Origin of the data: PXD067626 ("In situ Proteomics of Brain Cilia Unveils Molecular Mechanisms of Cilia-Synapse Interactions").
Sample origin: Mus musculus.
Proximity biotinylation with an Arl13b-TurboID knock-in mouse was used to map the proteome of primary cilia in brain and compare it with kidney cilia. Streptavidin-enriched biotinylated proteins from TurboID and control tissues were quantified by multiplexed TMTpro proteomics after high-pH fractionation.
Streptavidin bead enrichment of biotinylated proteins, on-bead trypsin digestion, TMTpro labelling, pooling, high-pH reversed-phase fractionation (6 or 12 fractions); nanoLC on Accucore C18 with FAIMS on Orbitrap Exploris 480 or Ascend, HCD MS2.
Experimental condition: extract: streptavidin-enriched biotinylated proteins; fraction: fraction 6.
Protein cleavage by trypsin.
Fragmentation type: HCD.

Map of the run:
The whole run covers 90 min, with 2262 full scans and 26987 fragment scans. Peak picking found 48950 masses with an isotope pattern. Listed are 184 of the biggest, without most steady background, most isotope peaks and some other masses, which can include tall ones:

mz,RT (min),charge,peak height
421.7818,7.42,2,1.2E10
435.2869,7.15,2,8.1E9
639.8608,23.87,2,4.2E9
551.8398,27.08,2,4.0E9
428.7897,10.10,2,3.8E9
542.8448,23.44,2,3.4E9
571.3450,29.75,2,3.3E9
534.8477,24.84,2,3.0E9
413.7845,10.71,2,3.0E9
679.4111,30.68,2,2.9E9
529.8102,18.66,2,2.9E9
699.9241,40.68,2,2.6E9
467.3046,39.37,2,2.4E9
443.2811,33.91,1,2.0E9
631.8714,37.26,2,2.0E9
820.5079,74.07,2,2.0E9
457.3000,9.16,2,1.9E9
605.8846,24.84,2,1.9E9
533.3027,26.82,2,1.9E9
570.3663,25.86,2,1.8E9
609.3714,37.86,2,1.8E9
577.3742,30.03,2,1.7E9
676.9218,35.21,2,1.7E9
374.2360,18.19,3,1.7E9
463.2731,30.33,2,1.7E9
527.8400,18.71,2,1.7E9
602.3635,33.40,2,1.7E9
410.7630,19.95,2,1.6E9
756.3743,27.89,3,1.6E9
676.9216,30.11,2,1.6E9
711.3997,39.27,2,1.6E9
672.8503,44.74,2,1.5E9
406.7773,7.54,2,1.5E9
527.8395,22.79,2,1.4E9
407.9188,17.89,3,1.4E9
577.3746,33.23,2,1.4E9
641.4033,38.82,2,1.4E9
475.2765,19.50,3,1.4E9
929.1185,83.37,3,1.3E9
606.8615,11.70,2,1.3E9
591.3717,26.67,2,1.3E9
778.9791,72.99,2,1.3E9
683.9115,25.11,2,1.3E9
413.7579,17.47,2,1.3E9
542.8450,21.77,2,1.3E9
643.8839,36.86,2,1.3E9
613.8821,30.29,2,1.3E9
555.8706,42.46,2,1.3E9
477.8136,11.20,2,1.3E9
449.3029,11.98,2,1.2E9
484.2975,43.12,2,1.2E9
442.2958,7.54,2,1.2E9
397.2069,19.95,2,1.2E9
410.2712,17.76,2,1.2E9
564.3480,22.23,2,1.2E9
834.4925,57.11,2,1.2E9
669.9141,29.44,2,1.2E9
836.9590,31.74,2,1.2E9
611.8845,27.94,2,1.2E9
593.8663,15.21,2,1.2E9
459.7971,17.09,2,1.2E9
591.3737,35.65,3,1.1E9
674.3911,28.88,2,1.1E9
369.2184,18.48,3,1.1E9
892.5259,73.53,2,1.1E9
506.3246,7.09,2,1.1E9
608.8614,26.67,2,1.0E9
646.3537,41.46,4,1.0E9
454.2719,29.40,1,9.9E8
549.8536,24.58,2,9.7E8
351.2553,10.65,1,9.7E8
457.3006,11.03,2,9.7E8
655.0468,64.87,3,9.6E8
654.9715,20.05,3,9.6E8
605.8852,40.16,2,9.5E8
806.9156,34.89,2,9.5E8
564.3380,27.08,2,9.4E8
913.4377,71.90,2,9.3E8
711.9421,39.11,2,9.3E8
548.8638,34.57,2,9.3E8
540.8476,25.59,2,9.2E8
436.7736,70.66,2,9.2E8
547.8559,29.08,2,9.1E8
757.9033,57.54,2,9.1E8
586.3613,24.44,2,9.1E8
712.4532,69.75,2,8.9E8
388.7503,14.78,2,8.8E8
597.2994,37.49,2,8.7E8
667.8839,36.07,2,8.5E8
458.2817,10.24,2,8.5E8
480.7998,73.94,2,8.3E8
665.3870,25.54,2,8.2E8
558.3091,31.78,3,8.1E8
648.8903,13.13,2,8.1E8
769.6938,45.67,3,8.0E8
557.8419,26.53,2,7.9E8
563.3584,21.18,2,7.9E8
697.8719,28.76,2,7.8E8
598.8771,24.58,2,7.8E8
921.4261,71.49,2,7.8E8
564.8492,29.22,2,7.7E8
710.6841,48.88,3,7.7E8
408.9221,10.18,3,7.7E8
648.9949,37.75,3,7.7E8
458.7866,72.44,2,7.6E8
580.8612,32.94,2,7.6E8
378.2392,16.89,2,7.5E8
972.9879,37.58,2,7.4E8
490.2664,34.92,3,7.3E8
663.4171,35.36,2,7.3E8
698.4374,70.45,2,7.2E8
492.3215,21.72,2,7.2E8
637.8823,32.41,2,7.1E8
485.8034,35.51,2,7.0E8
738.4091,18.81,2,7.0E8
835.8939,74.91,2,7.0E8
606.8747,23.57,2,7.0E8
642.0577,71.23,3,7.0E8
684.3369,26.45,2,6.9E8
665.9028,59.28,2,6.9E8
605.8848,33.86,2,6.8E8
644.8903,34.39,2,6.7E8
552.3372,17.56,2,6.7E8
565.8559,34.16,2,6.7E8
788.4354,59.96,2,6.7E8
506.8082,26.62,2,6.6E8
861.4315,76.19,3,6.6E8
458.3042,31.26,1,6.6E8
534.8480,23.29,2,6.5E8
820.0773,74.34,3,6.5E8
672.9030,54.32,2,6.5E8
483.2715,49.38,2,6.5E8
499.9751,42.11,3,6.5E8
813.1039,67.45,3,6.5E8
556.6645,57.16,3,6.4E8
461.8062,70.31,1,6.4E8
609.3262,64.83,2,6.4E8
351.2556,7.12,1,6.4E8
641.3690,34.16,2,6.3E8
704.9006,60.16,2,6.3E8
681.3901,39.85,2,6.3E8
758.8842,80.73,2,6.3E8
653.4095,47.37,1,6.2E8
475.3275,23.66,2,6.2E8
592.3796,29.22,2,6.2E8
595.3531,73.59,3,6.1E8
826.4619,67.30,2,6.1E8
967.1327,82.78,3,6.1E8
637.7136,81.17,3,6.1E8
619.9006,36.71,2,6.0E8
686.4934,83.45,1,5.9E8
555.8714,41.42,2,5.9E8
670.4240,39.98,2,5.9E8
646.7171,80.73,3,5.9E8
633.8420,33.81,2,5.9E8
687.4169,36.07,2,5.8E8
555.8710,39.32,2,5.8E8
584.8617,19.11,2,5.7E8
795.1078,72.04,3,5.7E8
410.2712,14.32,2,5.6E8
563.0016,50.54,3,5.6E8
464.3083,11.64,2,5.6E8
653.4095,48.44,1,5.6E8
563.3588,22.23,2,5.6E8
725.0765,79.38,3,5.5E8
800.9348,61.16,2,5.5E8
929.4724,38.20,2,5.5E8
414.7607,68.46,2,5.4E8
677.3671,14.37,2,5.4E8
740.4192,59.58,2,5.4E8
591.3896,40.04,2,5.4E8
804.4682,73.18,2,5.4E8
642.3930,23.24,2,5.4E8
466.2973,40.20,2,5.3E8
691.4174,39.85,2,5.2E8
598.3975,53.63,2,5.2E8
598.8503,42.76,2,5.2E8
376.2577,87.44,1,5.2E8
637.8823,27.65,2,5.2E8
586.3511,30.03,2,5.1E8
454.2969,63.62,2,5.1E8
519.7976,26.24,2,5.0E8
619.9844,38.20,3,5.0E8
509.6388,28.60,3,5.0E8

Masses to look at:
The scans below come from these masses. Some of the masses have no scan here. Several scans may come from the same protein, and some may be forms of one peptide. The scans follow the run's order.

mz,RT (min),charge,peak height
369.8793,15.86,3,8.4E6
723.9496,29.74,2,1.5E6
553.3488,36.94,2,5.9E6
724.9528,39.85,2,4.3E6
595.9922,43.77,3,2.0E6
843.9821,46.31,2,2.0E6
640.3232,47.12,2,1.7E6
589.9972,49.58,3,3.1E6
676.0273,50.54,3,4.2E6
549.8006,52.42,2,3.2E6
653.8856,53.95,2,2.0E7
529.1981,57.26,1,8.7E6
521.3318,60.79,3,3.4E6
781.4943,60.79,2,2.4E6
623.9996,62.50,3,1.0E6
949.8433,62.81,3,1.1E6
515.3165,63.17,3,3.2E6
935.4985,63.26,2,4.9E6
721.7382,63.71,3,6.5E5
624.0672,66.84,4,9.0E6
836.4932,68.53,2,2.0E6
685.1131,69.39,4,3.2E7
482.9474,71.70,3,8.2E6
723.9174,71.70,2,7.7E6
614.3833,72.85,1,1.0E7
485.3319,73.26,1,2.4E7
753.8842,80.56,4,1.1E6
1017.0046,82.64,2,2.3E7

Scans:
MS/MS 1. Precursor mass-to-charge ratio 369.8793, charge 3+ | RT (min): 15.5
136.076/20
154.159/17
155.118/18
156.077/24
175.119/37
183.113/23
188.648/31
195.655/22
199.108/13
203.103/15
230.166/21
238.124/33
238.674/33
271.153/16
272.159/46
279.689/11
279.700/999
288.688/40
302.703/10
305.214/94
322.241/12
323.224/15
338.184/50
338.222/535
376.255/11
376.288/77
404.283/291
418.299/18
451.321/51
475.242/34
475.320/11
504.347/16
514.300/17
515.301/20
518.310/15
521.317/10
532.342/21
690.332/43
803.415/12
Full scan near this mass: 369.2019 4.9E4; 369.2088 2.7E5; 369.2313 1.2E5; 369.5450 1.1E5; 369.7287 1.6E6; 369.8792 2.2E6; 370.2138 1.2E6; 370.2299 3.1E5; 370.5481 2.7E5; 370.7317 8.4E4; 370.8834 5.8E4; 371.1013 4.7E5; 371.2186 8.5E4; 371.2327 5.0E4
Peak identities: y1 +R at 175.119, y2 +Y at 338.184, y3 +H at 475.242, y3^2+ at 238.124, y6 +GGT at 690.332, b1 +[TMTpro]-I at 418.299, b2 +G at 475.320, b3 +G at 532.342, a3 at 504.347, imm. Y at 136.076, tag ion at 305.214
ID: [TMTpro]-IGGTHYR [80%]

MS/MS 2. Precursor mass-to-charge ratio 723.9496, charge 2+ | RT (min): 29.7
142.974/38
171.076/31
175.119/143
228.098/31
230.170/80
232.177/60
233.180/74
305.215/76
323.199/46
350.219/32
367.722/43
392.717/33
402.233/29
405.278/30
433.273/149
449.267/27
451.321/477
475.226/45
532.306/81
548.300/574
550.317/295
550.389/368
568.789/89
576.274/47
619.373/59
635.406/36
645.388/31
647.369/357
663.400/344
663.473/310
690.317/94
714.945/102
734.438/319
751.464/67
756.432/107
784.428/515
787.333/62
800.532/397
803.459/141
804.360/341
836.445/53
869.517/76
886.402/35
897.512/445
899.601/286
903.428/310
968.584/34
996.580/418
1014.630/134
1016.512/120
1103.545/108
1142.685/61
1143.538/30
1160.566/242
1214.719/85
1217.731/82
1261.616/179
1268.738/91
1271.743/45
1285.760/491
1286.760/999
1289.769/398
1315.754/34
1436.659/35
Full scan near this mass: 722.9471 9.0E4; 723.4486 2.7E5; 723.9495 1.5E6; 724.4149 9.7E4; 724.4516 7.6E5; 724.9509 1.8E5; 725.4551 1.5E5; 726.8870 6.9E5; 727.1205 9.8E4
Peak identities: y1 +K[TMTpro] at 451.321, y2 +V at 550.389, y3 +L at 663.473, y4 +H at 800.532, y5 +V at 899.601, y6 +D at 1014.630, b1 +[TMTpro]-Q at 433.273, b2 +D at 548.300, b3 +V at 647.369, b4 +H at 784.428, b4^2+ at 392.717, b5 +L at 897.512, b6 +V at 996.580, a1 at 405.278, a3 at 619.373, a4 at 756.432, a5 at 869.517, a6 at 968.584, parent-H2O^2+ at 714.945, int(VHL) at 350.219, tag ion at 305.215
ID: [TMTpro]-QDVHLVK[TMTpro] [99%]

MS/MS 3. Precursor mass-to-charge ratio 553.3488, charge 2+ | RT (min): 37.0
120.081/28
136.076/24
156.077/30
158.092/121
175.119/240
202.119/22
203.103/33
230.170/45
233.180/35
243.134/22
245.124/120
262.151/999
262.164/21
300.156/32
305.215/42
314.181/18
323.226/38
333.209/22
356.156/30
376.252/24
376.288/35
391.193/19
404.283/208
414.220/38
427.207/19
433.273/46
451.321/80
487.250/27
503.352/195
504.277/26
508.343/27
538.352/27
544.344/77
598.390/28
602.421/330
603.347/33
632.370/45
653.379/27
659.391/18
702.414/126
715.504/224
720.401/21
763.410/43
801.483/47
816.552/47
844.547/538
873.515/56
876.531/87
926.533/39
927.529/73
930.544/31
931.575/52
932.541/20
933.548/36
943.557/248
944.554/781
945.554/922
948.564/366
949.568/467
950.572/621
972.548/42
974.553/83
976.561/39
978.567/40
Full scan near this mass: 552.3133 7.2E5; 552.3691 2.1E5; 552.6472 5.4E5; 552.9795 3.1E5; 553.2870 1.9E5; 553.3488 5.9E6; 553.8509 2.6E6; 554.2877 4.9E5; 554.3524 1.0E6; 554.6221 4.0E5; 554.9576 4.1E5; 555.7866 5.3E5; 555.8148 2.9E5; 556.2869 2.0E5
Peak identities: y1 +R at 175.119, y2 +S at 262.151, y3 +E at 391.193, y4 +L at 504.277, y5 +V at 603.347, y6 +V at 702.414, b1 +[TMTpro]-V at 404.283, b2 +V at 503.352, b3 +V at 602.421, b4 +L at 715.504, b5 +E at 844.547, b6 +S at 931.575, y1-NH3 at 158.092, y2-NH3 at 245.124, y4-NH3 at 487.250, a1 at 376.288, a5 at 816.552, parent-H2O^2+ at 544.344, int(LE) at 243.134, tag ion at 305.215
ID: [TMTpro]-VVVLESR [50%] or [TMTpro]-VVVIESR [50%]

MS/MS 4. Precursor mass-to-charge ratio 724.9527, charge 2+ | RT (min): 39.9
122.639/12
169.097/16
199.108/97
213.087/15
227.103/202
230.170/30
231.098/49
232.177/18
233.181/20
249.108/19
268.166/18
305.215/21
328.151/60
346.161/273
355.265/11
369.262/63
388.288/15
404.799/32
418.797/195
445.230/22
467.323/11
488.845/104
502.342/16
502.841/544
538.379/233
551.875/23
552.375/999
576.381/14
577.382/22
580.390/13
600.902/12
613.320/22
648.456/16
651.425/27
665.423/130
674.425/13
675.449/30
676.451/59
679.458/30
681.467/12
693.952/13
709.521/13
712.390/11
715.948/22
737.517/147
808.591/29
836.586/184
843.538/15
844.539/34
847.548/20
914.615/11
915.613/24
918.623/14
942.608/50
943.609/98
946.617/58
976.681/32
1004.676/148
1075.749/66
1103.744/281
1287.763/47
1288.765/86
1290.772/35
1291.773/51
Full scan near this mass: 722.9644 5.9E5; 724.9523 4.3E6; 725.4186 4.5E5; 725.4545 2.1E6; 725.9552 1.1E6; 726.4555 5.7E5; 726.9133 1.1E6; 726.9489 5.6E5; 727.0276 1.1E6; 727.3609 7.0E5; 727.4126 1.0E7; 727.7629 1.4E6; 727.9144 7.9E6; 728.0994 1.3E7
Peak identities: y2 +ET at 249.108, y3 +P at 346.161, y4 +V at 445.230, y6 +PA at 613.320, y7 +V at 712.390, b1 +[TMTpro]-K[TMTpro] at 737.517, b2 +V at 836.586, b4 +PA at 1004.676, b4^2+ at 502.841, b5 +V at 1103.744, b5^2+ at 552.375, b6^2+ +P at 600.902, b7^2+ +E at 665.423, y2-H2O at 231.098, y3-H2O at 328.151, a1 at 709.521, a2 at 808.591, a4 at 976.681, a5 at 1075.749, parent-H2O^2+ at 715.948, int(PA) at 169.097, int(PE-CO) at 199.108, int(PE) at 227.103, int(VPA) at 268.166, tag ion at 305.215
ID: [TMTpro]-K[TMTpro]VPAVPET [99%]

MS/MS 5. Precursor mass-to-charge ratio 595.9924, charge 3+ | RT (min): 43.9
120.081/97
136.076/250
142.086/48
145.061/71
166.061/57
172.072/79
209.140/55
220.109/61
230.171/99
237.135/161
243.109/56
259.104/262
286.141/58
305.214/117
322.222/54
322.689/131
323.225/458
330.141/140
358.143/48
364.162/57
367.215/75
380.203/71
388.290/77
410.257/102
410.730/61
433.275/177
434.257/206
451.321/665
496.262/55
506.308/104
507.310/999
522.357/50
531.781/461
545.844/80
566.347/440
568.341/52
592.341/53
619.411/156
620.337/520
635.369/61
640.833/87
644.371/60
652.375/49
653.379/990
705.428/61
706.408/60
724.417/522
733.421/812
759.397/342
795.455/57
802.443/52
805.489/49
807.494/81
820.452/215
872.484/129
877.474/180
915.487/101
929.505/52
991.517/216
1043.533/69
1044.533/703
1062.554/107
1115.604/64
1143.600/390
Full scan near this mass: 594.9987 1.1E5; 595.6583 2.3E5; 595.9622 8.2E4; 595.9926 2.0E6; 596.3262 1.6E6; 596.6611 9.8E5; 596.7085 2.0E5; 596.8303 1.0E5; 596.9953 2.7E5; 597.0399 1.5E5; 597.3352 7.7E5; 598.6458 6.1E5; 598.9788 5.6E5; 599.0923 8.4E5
Peak identities: y1 +K[TMTpro] at 451.321, y2 +D at 566.347, y3 +S at 653.379, y4 +A at 724.417, y5 +A at 795.455, b1 +[TMTpro]-E at 434.257, b2 +W at 620.337, b3 +I at 733.421, b4 +S at 820.452, b5 +G at 877.474, b6 +N at 991.517, b7 +A at 1062.554, y3-H2O at 635.369, y4-H2O at 706.408, b4-H2O at 802.443, a2 at 592.341, a3 at 705.428, int(SG) at 145.061, int(GN) at 172.072, int(GNA) at 243.109, int(SGN) at 259.104, int(SGNA) at 330.141, tag ion at 305.214
ID: [TMTpro]-EWISGNAASDK[TMTpro] [99%]

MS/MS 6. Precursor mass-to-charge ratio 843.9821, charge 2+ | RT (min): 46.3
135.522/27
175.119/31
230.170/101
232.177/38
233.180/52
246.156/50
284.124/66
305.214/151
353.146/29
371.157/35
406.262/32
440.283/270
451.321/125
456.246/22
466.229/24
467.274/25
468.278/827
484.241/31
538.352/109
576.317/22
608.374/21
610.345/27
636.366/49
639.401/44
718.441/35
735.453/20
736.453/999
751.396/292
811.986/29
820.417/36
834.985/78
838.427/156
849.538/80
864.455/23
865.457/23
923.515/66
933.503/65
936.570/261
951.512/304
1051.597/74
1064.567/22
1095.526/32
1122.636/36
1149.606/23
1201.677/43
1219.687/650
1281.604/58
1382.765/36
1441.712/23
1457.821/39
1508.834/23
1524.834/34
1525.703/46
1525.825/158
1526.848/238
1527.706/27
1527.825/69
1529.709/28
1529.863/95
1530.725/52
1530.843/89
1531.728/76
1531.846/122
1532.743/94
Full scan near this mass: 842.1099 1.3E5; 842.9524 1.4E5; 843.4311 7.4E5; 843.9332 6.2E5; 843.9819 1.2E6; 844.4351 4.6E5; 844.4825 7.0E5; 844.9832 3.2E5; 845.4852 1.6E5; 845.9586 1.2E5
Peak identities: y1 +K[TMTpro] at 451.321, y2 +S at 538.352, y3 +T at 639.401, y4 +P at 736.453, y5 +L at 849.538, y6 +S at 936.570, y7 +D at 1051.597, y8 +A at 1122.636, y9 +P at 1219.687, y9^2+ at 610.345, b1 +[TMTpro]-Y at 468.278, b3 +PA at 636.366, b4 +D at 751.396, b5 +S at 838.427, b6 +L at 951.512, b8 +PT at 1149.606, y4-H2O at 718.441, y9-H2O at 1201.677, b5-H2O at 820.417, b6-H2O at 933.503, a1 at 440.283, a3 at 608.374, a6 at 923.515, parent-H2O^2+ at 834.985, int(PAD) at 284.124, int(PADS) at 371.157, int(PADSL) at 484.241, tag ion at 305.214
ID: [TMTpro]-YPADSLPTSK[TMTpro] [99%]

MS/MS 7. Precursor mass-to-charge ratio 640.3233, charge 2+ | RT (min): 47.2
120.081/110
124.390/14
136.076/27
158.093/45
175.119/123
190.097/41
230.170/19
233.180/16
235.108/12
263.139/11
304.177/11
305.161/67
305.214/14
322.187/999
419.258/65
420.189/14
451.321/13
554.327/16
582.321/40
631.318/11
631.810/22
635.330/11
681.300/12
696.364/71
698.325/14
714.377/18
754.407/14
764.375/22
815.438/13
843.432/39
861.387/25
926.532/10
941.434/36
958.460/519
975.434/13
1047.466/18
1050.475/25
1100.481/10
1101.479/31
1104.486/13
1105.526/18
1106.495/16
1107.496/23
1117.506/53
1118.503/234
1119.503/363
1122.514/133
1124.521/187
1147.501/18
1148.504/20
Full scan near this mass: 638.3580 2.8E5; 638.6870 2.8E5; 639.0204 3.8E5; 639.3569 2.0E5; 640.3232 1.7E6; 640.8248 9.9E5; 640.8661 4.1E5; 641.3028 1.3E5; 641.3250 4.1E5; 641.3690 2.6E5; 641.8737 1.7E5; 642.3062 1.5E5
Peak identities: y1 +R at 175.119, y2 +F at 322.187, y5 +NFD at 698.325, y6 +Y at 861.387, b1 +[TMTpro]-N at 419.258, b2 +Y at 582.321, b3 +N at 696.364, b4 +F at 843.432, b5 +D at 958.460, b6 +F at 1105.526, y1-NH3 at 158.093, y2-H2O at 304.177, y2-NH3 at 305.161, y3-NH3 at 420.189, y5-NH3 at 681.300, b5-NH3 at 941.434, a2 at 554.327, a4 at 815.438, parent-H2O^2+ at 631.318, parent-NH3^2+ at 631.810, imm. F at 120.081, imm. Y at 136.076, tag ion at 305.214
ID: [TMTpro]-NYNFDFR [99%]

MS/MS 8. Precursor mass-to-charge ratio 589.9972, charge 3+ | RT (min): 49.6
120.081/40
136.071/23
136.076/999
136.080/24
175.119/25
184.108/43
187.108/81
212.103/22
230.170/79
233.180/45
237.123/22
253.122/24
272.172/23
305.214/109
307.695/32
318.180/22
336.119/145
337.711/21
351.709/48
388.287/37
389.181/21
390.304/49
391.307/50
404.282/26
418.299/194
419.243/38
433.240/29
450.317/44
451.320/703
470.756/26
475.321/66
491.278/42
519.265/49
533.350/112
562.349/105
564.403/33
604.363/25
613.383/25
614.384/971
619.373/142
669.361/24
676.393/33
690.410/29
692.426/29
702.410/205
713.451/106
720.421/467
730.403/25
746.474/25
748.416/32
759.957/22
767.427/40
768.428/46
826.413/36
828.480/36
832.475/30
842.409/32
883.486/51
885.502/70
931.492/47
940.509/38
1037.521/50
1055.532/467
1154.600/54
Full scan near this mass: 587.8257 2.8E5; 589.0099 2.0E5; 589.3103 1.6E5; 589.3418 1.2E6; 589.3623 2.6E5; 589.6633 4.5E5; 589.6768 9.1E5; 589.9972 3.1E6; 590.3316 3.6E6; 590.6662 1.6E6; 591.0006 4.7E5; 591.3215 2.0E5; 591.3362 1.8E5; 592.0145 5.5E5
Peak identities: y1 +K[TMTpro] at 451.320, y2 +Y at 614.384, y2^2+ at 307.695, y3 +V at 713.451, y4 +D at 828.480, y5 +G at 885.502, b1 +[TMTpro]-I at 418.299, b2 +G at 475.321, b3 +S at 562.349, b4 +G at 619.373, b5 +T at 720.421, b6 +Y at 883.486, b7 +G at 940.509, b8 +D at 1055.532, b9 +V at 1154.600, b5-H2O at 702.410, b8-H2O at 1037.521, a1 at 390.304, a5 at 692.426, int(YGD) at 336.119, imm. Y at 136.076, tag ion at 305.214
ID: [TMTpro]-IGSGTYGDVYK[TMTpro] [99%]

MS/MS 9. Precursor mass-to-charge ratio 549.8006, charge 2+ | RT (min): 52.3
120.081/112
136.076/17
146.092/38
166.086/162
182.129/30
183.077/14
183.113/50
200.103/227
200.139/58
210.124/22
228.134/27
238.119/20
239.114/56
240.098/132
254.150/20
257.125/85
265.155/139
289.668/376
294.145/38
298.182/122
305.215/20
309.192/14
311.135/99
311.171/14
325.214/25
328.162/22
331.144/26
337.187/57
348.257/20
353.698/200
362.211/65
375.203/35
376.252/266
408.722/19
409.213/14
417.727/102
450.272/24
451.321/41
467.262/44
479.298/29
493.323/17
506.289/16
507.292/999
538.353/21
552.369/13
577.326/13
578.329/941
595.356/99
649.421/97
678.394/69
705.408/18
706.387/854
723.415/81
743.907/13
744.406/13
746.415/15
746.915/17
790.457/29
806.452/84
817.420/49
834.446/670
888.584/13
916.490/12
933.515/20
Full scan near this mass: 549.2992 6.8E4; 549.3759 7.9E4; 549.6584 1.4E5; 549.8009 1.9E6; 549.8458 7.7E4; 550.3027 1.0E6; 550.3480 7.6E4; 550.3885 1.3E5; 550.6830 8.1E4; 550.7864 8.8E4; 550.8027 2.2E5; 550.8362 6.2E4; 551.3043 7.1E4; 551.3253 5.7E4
Peak identities: y1 +F at 166.086, y2 +V at 265.155, b1 +[TMTpro]-A at 376.252, b2 +M at 507.292, b3 +A at 578.329, b4 +Q at 706.387, b5 +Q at 834.446, b6 +V at 933.515, y3-H2O at 375.203, b5-NH3 at 817.420, b6-NH3 at 916.490, a1 at 348.257, a2 at 479.298, a4 at 678.394, a5 at 806.452, int(AQ) at 200.103, int(QV-CO) at 200.139, int(QV) at 228.134, int(QQ) at 257.125, int(AQQ) at 328.162, int(MAQ) at 331.144, imm. F at 120.081, tag ion at 305.215
ID: [TMTpro]-AMAQQVF [99%]

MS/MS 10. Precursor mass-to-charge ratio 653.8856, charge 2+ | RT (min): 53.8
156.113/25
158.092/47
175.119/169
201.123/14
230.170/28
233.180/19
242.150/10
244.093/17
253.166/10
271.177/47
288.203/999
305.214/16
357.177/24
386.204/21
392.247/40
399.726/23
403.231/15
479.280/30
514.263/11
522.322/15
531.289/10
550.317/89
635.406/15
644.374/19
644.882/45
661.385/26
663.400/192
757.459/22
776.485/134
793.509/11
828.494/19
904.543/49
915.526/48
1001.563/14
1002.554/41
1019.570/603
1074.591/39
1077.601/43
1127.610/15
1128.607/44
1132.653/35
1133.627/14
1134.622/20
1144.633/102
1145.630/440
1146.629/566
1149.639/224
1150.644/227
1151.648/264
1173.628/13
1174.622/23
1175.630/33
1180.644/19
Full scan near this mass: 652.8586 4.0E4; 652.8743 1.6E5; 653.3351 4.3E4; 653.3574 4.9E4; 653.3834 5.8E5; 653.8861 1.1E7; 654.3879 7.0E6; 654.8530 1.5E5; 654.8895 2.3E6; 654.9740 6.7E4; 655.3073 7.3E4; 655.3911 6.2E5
Peak identities: y1 +R at 175.119, y2 +L at 288.203, y3 +D at 403.231, y4 +Q at 531.289, y5 +L at 644.374, y6 +L at 757.459, y7 +A at 828.494, y8 +S at 915.526, b1 +[TMTpro]-S at 392.247, b2 +S at 479.280, b3 +A at 550.317, b4 +L at 663.400, b5 +L at 776.485, b6 +Q at 904.543, b7 +D at 1019.570, b8 +L at 1132.653, y1-NH3 at 158.092, y2-NH3 at 271.177, y3-NH3 at 386.204, y4-NH3 at 514.263, b7-H2O at 1001.563, a3 at 522.322, a4 at 635.406, parent-H2O^2+ at 644.882, int(LQ) at 242.150, int(QD) at 244.093, int(LQD) at 357.177, tag ion at 305.214
ID: [TMTpro]-SSALLQDLR [99%]

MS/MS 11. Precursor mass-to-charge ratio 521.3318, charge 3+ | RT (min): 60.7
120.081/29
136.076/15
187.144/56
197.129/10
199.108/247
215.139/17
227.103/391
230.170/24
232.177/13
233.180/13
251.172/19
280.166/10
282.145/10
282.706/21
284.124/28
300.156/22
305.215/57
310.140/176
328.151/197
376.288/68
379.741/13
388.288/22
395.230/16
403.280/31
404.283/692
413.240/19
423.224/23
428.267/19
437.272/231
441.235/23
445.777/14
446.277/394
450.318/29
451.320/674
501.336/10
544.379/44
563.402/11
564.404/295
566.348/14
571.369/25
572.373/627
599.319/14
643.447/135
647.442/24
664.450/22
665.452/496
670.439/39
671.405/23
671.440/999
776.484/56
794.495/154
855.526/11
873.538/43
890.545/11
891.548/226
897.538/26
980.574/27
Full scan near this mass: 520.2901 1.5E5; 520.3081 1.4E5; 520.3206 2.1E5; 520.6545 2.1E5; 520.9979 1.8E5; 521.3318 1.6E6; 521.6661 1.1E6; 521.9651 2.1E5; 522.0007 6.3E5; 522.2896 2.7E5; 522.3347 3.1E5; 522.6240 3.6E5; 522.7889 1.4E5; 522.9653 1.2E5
Peak identities: y1 +K[TMTpro] at 451.320, y2 +L at 564.404, y2^2+ at 282.706, y3 +T at 665.452, y4 +E at 794.495, y5 +P at 891.548, y5^2+ at 446.277, b1 +[TMTpro]-V at 404.283, b2 +P at 501.336, b3 +A at 572.373, b4 +V at 671.440, b6 +PE at 897.538, y3-H2O at 647.442, y4-H2O at 776.484, y5-H2O at 873.538, y5-H2O^2+ at 437.272, b7-H2O at 980.574, a1 at 376.288, a3 at 544.379, a4 at 643.447, int(TL-CO) at 187.144, int(VP) at 197.129, int(PE-CO) at 199.108, int(TL) at 215.139, int(PE) at 227.103, int(PET-H2O) at 310.140, int(PET) at 328.151, int(PETL) at 441.235, tag ion at 305.215
ID: [TMTpro]-VPAVPETLK[TMTpro] [99%]

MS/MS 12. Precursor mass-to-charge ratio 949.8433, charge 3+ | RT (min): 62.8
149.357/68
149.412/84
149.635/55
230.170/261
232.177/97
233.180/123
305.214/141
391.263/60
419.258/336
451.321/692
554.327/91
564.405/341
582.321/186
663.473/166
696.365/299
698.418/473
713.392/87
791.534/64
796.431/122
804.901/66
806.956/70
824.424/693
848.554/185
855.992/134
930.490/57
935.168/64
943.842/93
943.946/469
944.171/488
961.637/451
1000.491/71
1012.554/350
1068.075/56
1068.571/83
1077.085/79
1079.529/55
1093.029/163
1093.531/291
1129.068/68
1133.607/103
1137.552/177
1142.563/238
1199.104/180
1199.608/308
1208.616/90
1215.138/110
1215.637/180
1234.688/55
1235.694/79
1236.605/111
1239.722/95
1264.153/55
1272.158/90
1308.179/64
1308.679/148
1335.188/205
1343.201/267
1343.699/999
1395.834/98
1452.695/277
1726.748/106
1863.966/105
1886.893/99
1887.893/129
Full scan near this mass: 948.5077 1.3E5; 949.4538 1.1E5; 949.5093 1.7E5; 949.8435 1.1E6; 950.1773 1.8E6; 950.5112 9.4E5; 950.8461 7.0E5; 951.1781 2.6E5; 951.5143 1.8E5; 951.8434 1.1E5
Peak identities: y1 +K[TMTpro] at 451.321, y2 +I at 564.405, y3 +V at 663.473, y4 +Q at 791.534, y5 +G at 848.554, y6 +L at 961.637, y8 +YD at 1239.722, y9 +R at 1395.834, y9^2+ at 698.418, y12^2+ +VTD at 855.992, y15^2+ +PSE at 1012.554, y17^2+ +NQ at 1133.607, y18^2+ +Y at 1215.138, b1 +[TMTpro]-N at 419.258, b2 +Y at 582.321, b3 +N at 696.365, b4 +Q at 824.424, b7 +PSE at 1137.552, b10 +VTD at 1452.695, b11^2+ +R at 804.901, b13 +YD at 1886.893, b13^2+ at 943.946, b14^2+ +L at 1000.491, b16^2+ +GQ at 1093.029, b17^2+ +V at 1142.563, b18^2+ +I at 1199.104, y16-NH3^2+ at 1068.075, a1 at 391.263, a2 at 554.327, a4 at 796.431, parent-H2O^3+ at 943.842, parent-NH3^3+ at 944.171, tag ion at 305.214, y16-NH3^2+ isotope at 1068.571, b16^2+ isotope at 1093.531, b18^2+ isotope at 1199.608, y18^2+ isotope at 1215.637, b13 isotope at 1887.893
ID: [TMTpro]-NYNQPSEVTDRYDLGQVIK[TMTpro] [99%]

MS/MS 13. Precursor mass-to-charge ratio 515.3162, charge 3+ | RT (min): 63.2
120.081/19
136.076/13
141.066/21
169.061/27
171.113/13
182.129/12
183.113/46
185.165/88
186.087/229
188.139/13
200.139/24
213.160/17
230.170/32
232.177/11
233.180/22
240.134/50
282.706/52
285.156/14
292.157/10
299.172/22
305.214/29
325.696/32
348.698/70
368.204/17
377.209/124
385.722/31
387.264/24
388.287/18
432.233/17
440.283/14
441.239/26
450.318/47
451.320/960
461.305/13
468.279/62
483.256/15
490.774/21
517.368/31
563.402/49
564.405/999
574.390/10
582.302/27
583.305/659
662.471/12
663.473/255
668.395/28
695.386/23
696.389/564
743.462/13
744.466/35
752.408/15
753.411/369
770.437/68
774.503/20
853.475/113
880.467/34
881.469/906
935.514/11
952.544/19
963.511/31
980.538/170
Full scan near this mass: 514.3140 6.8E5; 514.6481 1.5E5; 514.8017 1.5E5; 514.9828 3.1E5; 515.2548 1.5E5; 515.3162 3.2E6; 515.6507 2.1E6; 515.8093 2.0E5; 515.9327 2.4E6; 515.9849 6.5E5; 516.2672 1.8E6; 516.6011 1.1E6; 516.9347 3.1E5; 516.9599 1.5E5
Relative to scan 12, the neutral mass is about 1303.58 Da lighter. The peaks in common include scan 12's y1, y2 and y3. Moved by the same mass: that scan's b13 to 583.305 (b2 here).
Peak identities: y1 +K[TMTpro] at 451.320, y2 +I at 564.405, y2^2+ at 282.706, y3 +V at 663.473, b1 +[TMTpro]-Y at 468.279, b2 +D at 583.305, b3 +L at 696.389, b4 +G at 753.411, b5 +Q at 881.469, b6 +V at 980.538, y4-NH3 at 774.503, b6-NH3 at 963.511, a1 at 440.283, a3 at 668.395, a5 at 853.475, a6 at 952.544, int(LG) at 171.113, int(VI-CO) at 185.165, int(GQ) at 186.087, int(VI) at 213.160, int(GQV) at 285.156, int(LGQ) at 299.172, imm. Y at 136.076, tag ion at 305.214
ID: [TMTpro]-YDLGQVIK[TMTpro] [99%]

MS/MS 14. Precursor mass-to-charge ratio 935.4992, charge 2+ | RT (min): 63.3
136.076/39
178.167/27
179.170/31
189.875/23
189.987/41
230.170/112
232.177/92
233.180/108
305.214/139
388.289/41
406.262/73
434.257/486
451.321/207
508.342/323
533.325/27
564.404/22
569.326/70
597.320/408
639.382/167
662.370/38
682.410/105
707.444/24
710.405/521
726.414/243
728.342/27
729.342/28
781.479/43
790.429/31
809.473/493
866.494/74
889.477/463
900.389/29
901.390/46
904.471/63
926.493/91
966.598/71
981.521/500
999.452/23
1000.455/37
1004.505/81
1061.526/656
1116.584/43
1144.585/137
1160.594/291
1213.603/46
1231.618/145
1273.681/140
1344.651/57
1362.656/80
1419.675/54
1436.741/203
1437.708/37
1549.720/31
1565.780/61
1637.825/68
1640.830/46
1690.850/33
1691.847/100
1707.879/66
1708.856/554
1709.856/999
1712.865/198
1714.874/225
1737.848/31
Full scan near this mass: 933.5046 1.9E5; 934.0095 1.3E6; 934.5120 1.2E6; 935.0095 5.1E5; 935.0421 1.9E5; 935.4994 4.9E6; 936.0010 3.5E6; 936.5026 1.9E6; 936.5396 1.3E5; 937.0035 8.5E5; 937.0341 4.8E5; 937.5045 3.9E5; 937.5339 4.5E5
Peak identities: y1 +K[TMTpro] at 451.321, y2 +G at 508.342, y3 +M at 639.382, y4 +S at 726.414, y5 +Y at 889.477, y6 +D at 1004.505, y7 +G at 1061.526, y8 +V at 1160.594, y9 +L at 1273.681, y10 +Y at 1436.741, b1 +[TMTpro]-E at 434.257, b2 +Y at 597.320, b3 +L at 710.405, b4 +V at 809.473, b5 +G at 866.494, b6 +D at 981.521, b7 +Y at 1144.585, b8 +S at 1231.618, b9 +M at 1362.656, b10 +G at 1419.675, b8-H2O at 1213.603, b9-H2O at 1344.651, a1 at 406.262, a2 at 569.326, a3 at 682.410, a4 at 781.479, a7 at 1116.584, parent-H2O^2+ at 926.493, imm. Y at 136.076, tag ion at 305.214
ID: [TMTpro]-EYLVGDYSMGK[TMTpro] [99%]

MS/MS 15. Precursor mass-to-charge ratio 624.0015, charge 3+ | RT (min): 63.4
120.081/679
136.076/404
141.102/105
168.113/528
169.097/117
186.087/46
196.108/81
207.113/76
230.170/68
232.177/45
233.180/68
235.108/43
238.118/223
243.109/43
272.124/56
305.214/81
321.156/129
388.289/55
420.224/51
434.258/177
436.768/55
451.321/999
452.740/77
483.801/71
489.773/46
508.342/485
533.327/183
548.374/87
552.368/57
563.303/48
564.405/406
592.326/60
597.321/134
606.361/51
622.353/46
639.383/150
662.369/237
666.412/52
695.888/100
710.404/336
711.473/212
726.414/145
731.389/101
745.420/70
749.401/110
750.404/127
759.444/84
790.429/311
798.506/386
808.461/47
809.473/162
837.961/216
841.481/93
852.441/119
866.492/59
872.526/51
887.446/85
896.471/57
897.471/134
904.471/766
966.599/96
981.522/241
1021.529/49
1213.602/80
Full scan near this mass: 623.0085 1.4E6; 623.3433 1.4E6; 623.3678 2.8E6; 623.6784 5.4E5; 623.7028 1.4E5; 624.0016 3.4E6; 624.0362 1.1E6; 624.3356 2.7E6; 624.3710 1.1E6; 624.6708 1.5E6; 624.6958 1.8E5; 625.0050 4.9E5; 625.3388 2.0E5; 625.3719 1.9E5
Same neutral mass as scan 14, at another charge and at about the same time. The peaks in common include scan 14's b3, b4, b5, b6, y1, y2, y3 and y4.
Peak identities: y1 +K[TMTpro] at 451.321, y2 +G at 508.342, y3 +M at 639.383, y4 +S at 726.414, b1 +[TMTpro]-E at 434.258, b2 +Y at 597.321, b3 +L at 710.404, b4 +V at 809.473, b5 +G at 866.492, b6 +D at 981.522, y3-NH3 at 622.353, b8-H2O at 1213.602, int(VGD) at 272.124, imm. Y at 136.076, tag ion at 305.214
ID: [TMTpro]-EYLVGDYSMGK[TMTpro] [99%]

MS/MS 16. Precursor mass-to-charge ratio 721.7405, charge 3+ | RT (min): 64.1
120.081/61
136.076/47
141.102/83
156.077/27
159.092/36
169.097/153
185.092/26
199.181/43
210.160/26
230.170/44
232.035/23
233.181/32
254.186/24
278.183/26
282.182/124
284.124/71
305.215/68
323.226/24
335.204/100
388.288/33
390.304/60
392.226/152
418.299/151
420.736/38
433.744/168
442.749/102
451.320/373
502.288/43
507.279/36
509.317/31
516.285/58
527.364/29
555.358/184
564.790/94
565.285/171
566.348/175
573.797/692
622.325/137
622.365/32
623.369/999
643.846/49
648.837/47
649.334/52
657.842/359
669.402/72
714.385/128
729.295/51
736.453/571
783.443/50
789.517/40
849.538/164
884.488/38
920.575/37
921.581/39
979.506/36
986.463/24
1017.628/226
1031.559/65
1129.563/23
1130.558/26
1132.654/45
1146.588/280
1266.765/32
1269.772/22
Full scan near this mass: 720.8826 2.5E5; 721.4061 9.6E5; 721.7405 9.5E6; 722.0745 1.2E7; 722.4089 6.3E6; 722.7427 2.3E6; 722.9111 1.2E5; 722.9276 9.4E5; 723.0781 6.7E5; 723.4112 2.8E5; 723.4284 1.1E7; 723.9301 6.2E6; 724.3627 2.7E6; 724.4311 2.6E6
Peak identities: y1 +K[TMTpro] at 451.320, y2 +D at 566.348, y3 +G at 623.369, y4 +I at 736.453, y5 +L at 849.538, y6 +A at 920.575, y7 +P at 1017.628, y7^2+ at 509.317, y8 +D at 1132.654, b1 +[TMTpro]-I at 418.299, b2 +H at 555.358, b2^2+ at 278.183, b3 +N at 669.402, b3^2+ at 335.204, b4 +N at 783.443, b4^2+ at 392.226, b5 +T at 884.488, b5^2+ at 442.749, b6 +F at 1031.559, b6^2+ at 516.285, b7 +D at 1146.588, b7^2+ at 573.797, b8^2+ +P at 622.325, b9^2+ +A at 657.842, b10^2+ +L at 714.385, b5-H2O^2+ at 433.744, b6-H2O^2+ at 507.279, b7-NH3 at 1129.563, b7-H2O^2+ at 564.790, b7-NH3^2+ at 565.285, b9-H2O^2+ at 648.837, b9-NH3^2+ at 649.334, a1 at 390.304, a2 at 527.364, int(PA-CO) at 141.102, int(PA) at 169.097, int(PAL) at 282.182, int(DPA) at 284.124, imm. F at 120.081, tag ion at 305.215, y6 isotope at 921.581, b7-NH3 isotope at 1130.558
ID: [TMTpro]-IHNNTFDPALIGDK[TMTpro] [99%]

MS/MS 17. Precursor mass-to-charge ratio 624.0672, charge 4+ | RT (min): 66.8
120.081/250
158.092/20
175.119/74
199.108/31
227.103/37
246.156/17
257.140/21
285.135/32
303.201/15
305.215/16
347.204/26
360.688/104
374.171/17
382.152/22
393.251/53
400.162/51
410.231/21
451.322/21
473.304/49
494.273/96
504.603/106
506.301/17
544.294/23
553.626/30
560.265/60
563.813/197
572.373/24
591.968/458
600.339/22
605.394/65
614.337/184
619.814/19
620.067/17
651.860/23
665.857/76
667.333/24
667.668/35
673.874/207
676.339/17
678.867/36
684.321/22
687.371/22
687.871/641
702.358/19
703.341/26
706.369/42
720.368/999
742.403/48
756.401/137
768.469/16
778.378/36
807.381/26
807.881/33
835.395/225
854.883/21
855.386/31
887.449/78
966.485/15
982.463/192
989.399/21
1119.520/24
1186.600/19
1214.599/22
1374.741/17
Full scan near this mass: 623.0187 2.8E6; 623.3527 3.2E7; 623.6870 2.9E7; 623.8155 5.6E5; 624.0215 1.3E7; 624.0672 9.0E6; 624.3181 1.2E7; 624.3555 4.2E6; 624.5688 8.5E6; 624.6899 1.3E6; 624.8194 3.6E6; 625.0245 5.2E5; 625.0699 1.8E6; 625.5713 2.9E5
Peak identities: y1 +R at 175.119, y2 +A at 246.156, y3 +T at 347.204, y4 +F at 494.273, y6 +PE at 720.368, y6^2+ at 360.688, y7 +D at 835.395, y8 +F at 982.463, y9 +H at 1119.520, y9^2+ at 560.265, y11^2+ +TF at 684.321, y14^2+ +PED at 854.883, b2 +[TMTpro]-PA at 473.304, b3 +V at 572.373, b5^2+ +GR at 393.251, b7^2+ +PE at 506.301, b8^2+ +D at 563.813, b9^2+ +T at 614.337, b10 +F at 1374.741, b10^2+ at 687.871, b11^2+ +H at 756.401, b11^3+ at 504.603, b12^3+ +F at 553.626, b13^2+ +D at 887.449, b13^3+ at 591.968, b15^3+ +PE at 667.333, y1-NH3 at 158.092, y6-H2O at 702.358, y6-NH3 at 703.341, b5-NH3 at 768.469, b10-H2O^2+ at 678.867, parent-NH3^4+ at 619.814, int(PE-CO) at 199.108, int(PE) at 227.103, int(FH-CO) at 257.140, int(FH) at 285.135, int(PEF) at 374.171, int(HFD) at 400.162, imm. F at 120.081, tag ion at 305.215, parent-NH3^4+ isotope at 620.067, b15^3+ isotope at 667.668, y14^2+ isotope at 855.386
ID: [TMTpro]-PAVGRPEDTFHFDPEFTAR [99%]

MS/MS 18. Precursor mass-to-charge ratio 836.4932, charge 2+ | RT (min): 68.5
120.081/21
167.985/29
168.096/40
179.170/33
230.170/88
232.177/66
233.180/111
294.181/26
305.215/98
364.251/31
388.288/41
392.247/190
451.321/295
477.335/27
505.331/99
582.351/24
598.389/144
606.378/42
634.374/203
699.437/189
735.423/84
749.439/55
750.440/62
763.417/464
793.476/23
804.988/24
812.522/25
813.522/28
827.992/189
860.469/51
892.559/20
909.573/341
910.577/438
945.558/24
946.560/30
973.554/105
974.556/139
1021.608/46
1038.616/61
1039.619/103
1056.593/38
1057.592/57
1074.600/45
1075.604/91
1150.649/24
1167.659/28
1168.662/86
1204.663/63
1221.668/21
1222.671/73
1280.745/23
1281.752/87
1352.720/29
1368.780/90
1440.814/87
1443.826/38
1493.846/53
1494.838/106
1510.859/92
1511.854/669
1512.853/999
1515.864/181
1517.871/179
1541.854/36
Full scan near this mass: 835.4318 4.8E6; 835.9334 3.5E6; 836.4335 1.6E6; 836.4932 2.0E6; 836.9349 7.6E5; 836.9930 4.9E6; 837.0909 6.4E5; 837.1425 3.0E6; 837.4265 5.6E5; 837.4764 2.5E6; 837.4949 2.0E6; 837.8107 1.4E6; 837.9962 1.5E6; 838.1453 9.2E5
Peak identities: y1 +K[TMTpro] at 451.321, y2 +F at 598.389, y3 +T at 699.437, y4 +L at 812.522, y5 +P at 909.573, y6 +E at 1038.616, y7 +E at 1167.659, y8 +L at 1280.745, b1 +[TMTpro]-S at 392.247, b2 +L at 505.331, b3 +E at 634.374, b4 +E at 763.417, b5 +P at 860.469, b6 +L at 973.554, b7 +T at 1074.600, b8 +F at 1221.668, b7-H2O at 1056.593, a1 at 364.251, a2 at 477.335, a3 at 606.378, a4 at 735.423, a6 at 945.558, imm. F at 120.081, tag ion at 305.215
ID: [TMTpro]-SLEEPLTFK[TMTpro] [99%]

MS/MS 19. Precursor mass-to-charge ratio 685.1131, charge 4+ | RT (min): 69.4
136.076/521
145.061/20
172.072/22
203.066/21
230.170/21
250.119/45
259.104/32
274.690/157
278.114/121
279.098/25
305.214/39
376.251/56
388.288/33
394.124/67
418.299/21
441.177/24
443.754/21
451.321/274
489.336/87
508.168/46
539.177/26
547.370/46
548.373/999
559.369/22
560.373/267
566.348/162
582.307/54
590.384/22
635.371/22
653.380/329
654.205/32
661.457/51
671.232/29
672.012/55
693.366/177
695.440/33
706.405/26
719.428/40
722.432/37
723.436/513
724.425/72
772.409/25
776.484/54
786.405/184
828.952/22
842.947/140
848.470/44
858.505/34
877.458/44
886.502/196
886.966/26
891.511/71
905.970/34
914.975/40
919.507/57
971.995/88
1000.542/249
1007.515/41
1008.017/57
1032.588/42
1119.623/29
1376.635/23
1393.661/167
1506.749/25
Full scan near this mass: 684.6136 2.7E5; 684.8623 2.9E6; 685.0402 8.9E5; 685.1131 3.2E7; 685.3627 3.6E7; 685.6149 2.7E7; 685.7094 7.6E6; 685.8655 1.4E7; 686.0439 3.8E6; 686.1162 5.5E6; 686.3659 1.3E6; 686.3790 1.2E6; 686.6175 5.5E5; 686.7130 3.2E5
Relative to scan 5, the neutral mass is about 951.47 Da heavier. Recurring here: scan 5's y1, y2 and y3.
Peak identities: y1 +K[TMTpro] at 451.321, y2 +D at 566.348, y3 +S at 653.380, b1 +[TMTpro]-I at 418.299, b3 +TA at 590.384, b4 +E at 719.428, b5 +E at 848.470, b6 +A at 919.507, b7 +I at 1032.588, b8 +S at 1119.623, b10^2+ +HE at 693.366, b11^2+ +W at 786.405, b12^2+ +I at 842.947, b14^2+ +SG at 914.975, b15^2+ +N at 971.995, b16^2+ +A at 1007.515, y3-H2O at 635.371, y4-H2O at 706.405, b13-H2O^2+ at 877.458, b14-H2O^2+ at 905.970, a6 at 891.511, int(SGN) at 259.104, tag ion at 305.214, b16^2+ isotope at 1008.017
ID: [TMTpro]-ITAEEAISHEWISGNAASDK[TMTpro] [98%]

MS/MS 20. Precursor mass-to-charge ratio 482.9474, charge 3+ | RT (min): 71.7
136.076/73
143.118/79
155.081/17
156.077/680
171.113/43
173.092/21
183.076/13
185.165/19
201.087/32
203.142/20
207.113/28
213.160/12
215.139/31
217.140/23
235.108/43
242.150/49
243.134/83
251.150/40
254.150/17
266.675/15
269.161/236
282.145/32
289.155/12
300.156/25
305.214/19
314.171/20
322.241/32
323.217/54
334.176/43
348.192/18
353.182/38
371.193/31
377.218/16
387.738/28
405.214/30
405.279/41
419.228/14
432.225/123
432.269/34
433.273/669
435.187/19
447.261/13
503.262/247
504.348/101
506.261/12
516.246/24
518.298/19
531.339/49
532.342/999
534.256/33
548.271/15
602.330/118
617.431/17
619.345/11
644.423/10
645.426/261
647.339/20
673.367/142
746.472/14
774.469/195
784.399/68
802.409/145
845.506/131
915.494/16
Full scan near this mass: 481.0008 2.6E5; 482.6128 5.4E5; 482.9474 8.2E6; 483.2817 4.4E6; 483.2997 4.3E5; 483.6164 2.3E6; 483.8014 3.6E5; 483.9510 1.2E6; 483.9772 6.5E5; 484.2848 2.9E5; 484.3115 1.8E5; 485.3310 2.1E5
Peak identities: y1 +H at 156.077, y2 +L at 269.161, y3 +Y at 432.225, y4 +A at 503.262, y5 +V at 602.330, y6 +A at 673.367, y7 +E at 802.409, y8 +L at 915.494, b1 +[TMTpro]-Q at 433.273, b2 +V at 532.342, b3 +L at 645.426, b4 +E at 774.469, b5 +A at 845.506, y2-H2O at 251.150, y7-H2O at 784.399, a1 at 405.279, a2 at 504.348, a3 at 617.431, a4 at 746.472, int(AV-CO) at 143.118, int(AV) at 171.113, int(EA-CO) at 173.092, int(EA-H2O) at 183.076, int(VL-CO) at 185.165, int(EA) at 201.087, int(AY-CO) at 207.113, int(VL) at 213.160, int(LE-CO) at 215.139, int(AY) at 235.108, int(AVA) at 242.150, int(LE) at 243.134, int(EAV-H2O) at 282.145, int(EAV) at 300.156, int(LEA) at 314.171, int(VAY) at 334.176, int(AYL) at 348.192, int(EAVA) at 371.193, int(AVAY) at 405.214, int(VAYL) at 447.261, imm. Y at 136.076, tag ion at 305.214
ID: [TMTpro]-QVLEAVAYLH [99%]

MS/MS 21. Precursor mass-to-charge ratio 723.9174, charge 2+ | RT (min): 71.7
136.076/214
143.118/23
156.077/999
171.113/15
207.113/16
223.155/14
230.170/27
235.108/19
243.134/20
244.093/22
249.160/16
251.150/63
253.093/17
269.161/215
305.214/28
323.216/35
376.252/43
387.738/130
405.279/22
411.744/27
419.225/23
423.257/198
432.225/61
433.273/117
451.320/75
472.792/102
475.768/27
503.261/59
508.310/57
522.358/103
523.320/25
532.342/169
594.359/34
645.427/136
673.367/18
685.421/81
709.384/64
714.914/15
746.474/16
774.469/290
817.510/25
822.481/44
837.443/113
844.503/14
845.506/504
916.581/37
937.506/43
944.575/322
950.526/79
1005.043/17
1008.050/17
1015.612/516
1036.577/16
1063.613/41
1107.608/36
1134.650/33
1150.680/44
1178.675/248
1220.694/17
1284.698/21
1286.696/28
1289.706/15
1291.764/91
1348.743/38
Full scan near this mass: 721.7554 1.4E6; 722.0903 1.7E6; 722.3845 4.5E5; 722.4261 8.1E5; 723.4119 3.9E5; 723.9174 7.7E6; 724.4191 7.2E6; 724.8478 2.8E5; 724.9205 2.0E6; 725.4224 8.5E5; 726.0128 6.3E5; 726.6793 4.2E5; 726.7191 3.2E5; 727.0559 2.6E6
The same neutral mass as scan 20, in a different charge state and at about the same time. The peaks in common include that scan's b3, b4, b5, y1, y2, y3, y4 and y6.
Peak identities: y1 +H at 156.077, y2 +L at 269.161, y3 +Y at 432.225, y4 +A at 503.261, y6 +AV at 673.367, b1 +[TMTpro]-Q at 433.273, b2 +V at 532.342, b3 +L at 645.427, b4 +E at 774.469, b5 +A at 845.506, b6 +V at 944.575, b7 +A at 1015.612, b8 +Y at 1178.675, b9 +L at 1291.764, y2-H2O at 251.150, a1 at 405.279, a4 at 746.474, a5 at 817.510, a6 at 916.581, a8 at 1150.680, parent-H2O^2+ at 714.914, int(AV-CO) at 143.118, int(AV) at 171.113, int(AY-CO) at 207.113, int(AY) at 235.108, int(LE) at 243.134, imm. Y at 136.076, tag ion at 305.214
ID: [TMTpro]-QVLEAVAYLH [99%]

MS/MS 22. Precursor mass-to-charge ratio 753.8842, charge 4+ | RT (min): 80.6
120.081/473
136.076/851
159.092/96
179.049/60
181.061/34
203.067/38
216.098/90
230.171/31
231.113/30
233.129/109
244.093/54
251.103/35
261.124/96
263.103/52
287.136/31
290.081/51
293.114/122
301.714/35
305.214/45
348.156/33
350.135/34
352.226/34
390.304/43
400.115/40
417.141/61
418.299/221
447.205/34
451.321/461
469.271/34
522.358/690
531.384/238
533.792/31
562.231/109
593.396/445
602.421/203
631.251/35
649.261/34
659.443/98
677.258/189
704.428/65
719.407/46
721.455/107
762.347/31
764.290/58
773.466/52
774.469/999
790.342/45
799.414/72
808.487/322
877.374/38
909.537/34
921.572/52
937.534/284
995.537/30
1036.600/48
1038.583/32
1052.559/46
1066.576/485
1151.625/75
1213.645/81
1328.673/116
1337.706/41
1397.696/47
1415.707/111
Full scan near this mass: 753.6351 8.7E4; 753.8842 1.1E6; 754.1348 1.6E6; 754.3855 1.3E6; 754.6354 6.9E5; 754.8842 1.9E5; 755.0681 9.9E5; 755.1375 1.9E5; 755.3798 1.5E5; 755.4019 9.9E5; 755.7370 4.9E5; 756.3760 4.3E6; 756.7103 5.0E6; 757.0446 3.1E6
Peak identities: y1 +K[TMTpro] at 451.321, y2 +A at 522.358, y3 +A at 593.396, y4 +Q at 721.455, y5 +S at 808.487, y6 +I at 921.572, y7 +D at 1036.600, y8 +D at 1151.625, y9 +W at 1337.706, y11^2+ +PY at 799.414, b1 +[TMTpro]-I at 418.299, b2 +L at 531.384, b3 +A at 602.421, b4 +G at 659.443, b5 +D at 774.469, b6 +Y at 937.534, b7 +E at 1066.576, b8 +F at 1213.645, b9 +D at 1328.673, b10 +S at 1415.707, y4-NH3 at 704.428, b10-H2O at 1397.696, a1 at 390.304, a6 at 909.537, a7 at 1038.583, int(DS) at 203.067, int(SQ) at 216.098, int(PY-CO) at 233.129, int(AGD) at 244.093, int(PY) at 261.124, int(FD) at 263.103, int(SQA) at 287.136, int(YE) at 293.114, int(SPY) at 348.156, int(FDS) at 350.135, int(WDD) at 417.141, int(PYW) at 447.205, int(PYWD) at 562.231, int(PYWDD) at 677.258, int(PYWDDI) at 790.342, imm. F at 120.081, imm. Y at 136.076, imm. W at 159.092, tag ion at 305.214
ID: [TMTpro]-ILAGDYEFDSPYWDDISQAAK[TMTpro] [99%]

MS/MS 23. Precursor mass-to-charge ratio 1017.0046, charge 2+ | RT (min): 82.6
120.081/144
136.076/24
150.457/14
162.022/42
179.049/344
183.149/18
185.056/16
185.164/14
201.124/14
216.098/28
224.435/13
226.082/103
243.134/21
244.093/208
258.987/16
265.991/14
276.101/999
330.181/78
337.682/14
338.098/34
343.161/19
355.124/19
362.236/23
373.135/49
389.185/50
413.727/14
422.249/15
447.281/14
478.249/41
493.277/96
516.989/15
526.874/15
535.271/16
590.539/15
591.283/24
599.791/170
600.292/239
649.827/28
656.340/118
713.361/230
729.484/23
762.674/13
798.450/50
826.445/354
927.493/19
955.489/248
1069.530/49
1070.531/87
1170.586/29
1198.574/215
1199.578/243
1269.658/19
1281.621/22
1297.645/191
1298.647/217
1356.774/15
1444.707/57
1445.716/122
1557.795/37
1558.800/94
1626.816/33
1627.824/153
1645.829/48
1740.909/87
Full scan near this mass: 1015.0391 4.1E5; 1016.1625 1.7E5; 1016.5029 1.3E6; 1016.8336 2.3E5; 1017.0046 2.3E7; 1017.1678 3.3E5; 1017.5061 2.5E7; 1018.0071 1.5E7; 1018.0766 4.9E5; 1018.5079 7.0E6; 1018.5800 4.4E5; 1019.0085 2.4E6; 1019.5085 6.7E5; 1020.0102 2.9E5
Peak identities: y1 +C[Carbamidomethyl] at 179.049, y2 +P at 276.101, y3 +L at 389.185, b1 +[TMTpro]-G at 362.236, b2 +M at 493.277, b3 +Y at 656.340, b4 +G at 713.361, b5 +I at 826.445, b6 +E at 955.489, b7 +N at 1069.530, b8 +E at 1198.574, b9 +V at 1297.645, b10 +F at 1444.707, b11 +L at 1557.795, b12-H2O at 1626.816, a5 at 798.450, a6 at 927.493, a8 at 1170.586, int(LS) at 201.124, int(EN-CO) at 216.098, int(EN-H2O) at 226.082, int(IE) at 243.134, int(EN) at 244.093, int(NEV) at 343.161, int(ENE-H2O) at 355.124, int(ENE) at 373.135, imm. F at 120.081, imm. Y at 136.076, b8 isotope at 1199.578, b9 isotope at 1298.647
ID: [TMTpro]-GMYGIENEVFLSLPC[Carbamidomethyl] [99%]

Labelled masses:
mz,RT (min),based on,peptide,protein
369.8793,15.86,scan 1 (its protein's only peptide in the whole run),[TMTpro]-IGGTHYR (uncertain),"Atp2b4, if the peptide is right (rests on one peptide)"
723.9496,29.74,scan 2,[TMTpro]-QDVHLVK[TMTpro],Rps6ka2
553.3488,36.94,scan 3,[TMTpro]-VVVLESR (I or L uncertain),Map4k3 (or a close relative)
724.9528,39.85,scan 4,[TMTpro]-K[TMTpro]VPAVPET,Rpl7
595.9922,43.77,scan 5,[TMTpro]-EWISGNAASDK[TMTpro],Camkv
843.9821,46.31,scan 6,[TMTpro]-YPADSLPTSK[TMTpro],Lclat1
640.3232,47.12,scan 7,[TMTpro]-NYNFDFR,Abhd16a
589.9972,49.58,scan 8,[TMTpro]-IGSGTYGDVYK[TMTpro],Map4k3
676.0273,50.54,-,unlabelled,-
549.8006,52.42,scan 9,[TMTpro]-AMAQQVF,Arfgef3
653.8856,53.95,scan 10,[TMTpro]-SSALLQDLR,Madd
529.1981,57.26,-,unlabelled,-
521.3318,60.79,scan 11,[TMTpro]-VPAVPETLK[TMTpro],Rpl7
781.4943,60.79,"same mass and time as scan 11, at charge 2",[TMTpro]-VPAVPETLK[TMTpro],Rpl7
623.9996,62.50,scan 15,[TMTpro]-EYLVGDYSMGK[TMTpro],Arfgef3
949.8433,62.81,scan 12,[TMTpro]-NYNQPSEVTDRYDLGQVIK[TMTpro],Camkv
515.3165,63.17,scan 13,[TMTpro]-YDLGQVIK[TMTpro],Camkv
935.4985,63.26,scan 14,[TMTpro]-EYLVGDYSMGK[TMTpro],Arfgef3
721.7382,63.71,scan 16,[TMTpro]-IHNNTFDPALIGDK[TMTpro],Madd
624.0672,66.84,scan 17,[TMTpro]-PAVGRPEDTFHFDPEFTAR,Rps6ka2
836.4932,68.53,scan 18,[TMTpro]-SLEEPLTFK[TMTpro],Arfgef3
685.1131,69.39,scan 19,[TMTpro]-ITAEEAISHEWISGNAASDK[TMTpro],Camkv
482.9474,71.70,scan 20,[TMTpro]-QVLEAVAYLH,Camkv
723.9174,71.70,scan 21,[TMTpro]-QVLEAVAYLH,Camkv
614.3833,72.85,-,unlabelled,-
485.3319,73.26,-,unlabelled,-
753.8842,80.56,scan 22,[TMTpro]-ILAGDYEFDSPYWDDISQAAK[TMTpro],Camkv
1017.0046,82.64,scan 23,[TMTpro]-GMYGIENEVFLSLPC[Carbamidomethyl],Ldhb

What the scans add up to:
- Scans 2 and 17: 2 peptides of Ribosomal protein S6 kinase alpha-2 (Rps6ka2, Q9WUT3). These scans cover residues 337-355 and 686-692 of its 733 residues.
- Scans 3 and 8: 2 peptides of Mitogen-activated protein kinase kinase kinase kinase 3 (Map4k3, Q99JP0). These scans cover residues 22-32 and 867-873 of its 894 residues. 1 of the peptides could also come from a close relative.
- Scans 4 and 11: 2 peptides of Large ribosomal subunit protein uL30 (Rpl7, P14148). These scans cover residues 32-41 of its 270 residues.
- Scans 5, 12, 13, 19, 20, 21 and 22: 6 peptides of CaM kinase-like vesicle-associated protein (Camkv, Q3UHL1). These scans cover residues 13-31, 128-137, 240-260 and 275-294 of its 512 residues.
- Scans 9, 14, 15 and 18: 3 peptides of Brefeldin A-inhibited guanine nucleotide-exchange protein 3 (Arfgef3, Q3UGY8). These scans cover residues 1311-1321, 1658-1664 and 1920-1928 of its 2170 residues.
- Scans 10 and 16: 2 peptides of MAP kinase-activating death domain protein (Madd, Q80U28). These scans cover residues 236-244 and 565-578 of its 1577 residues.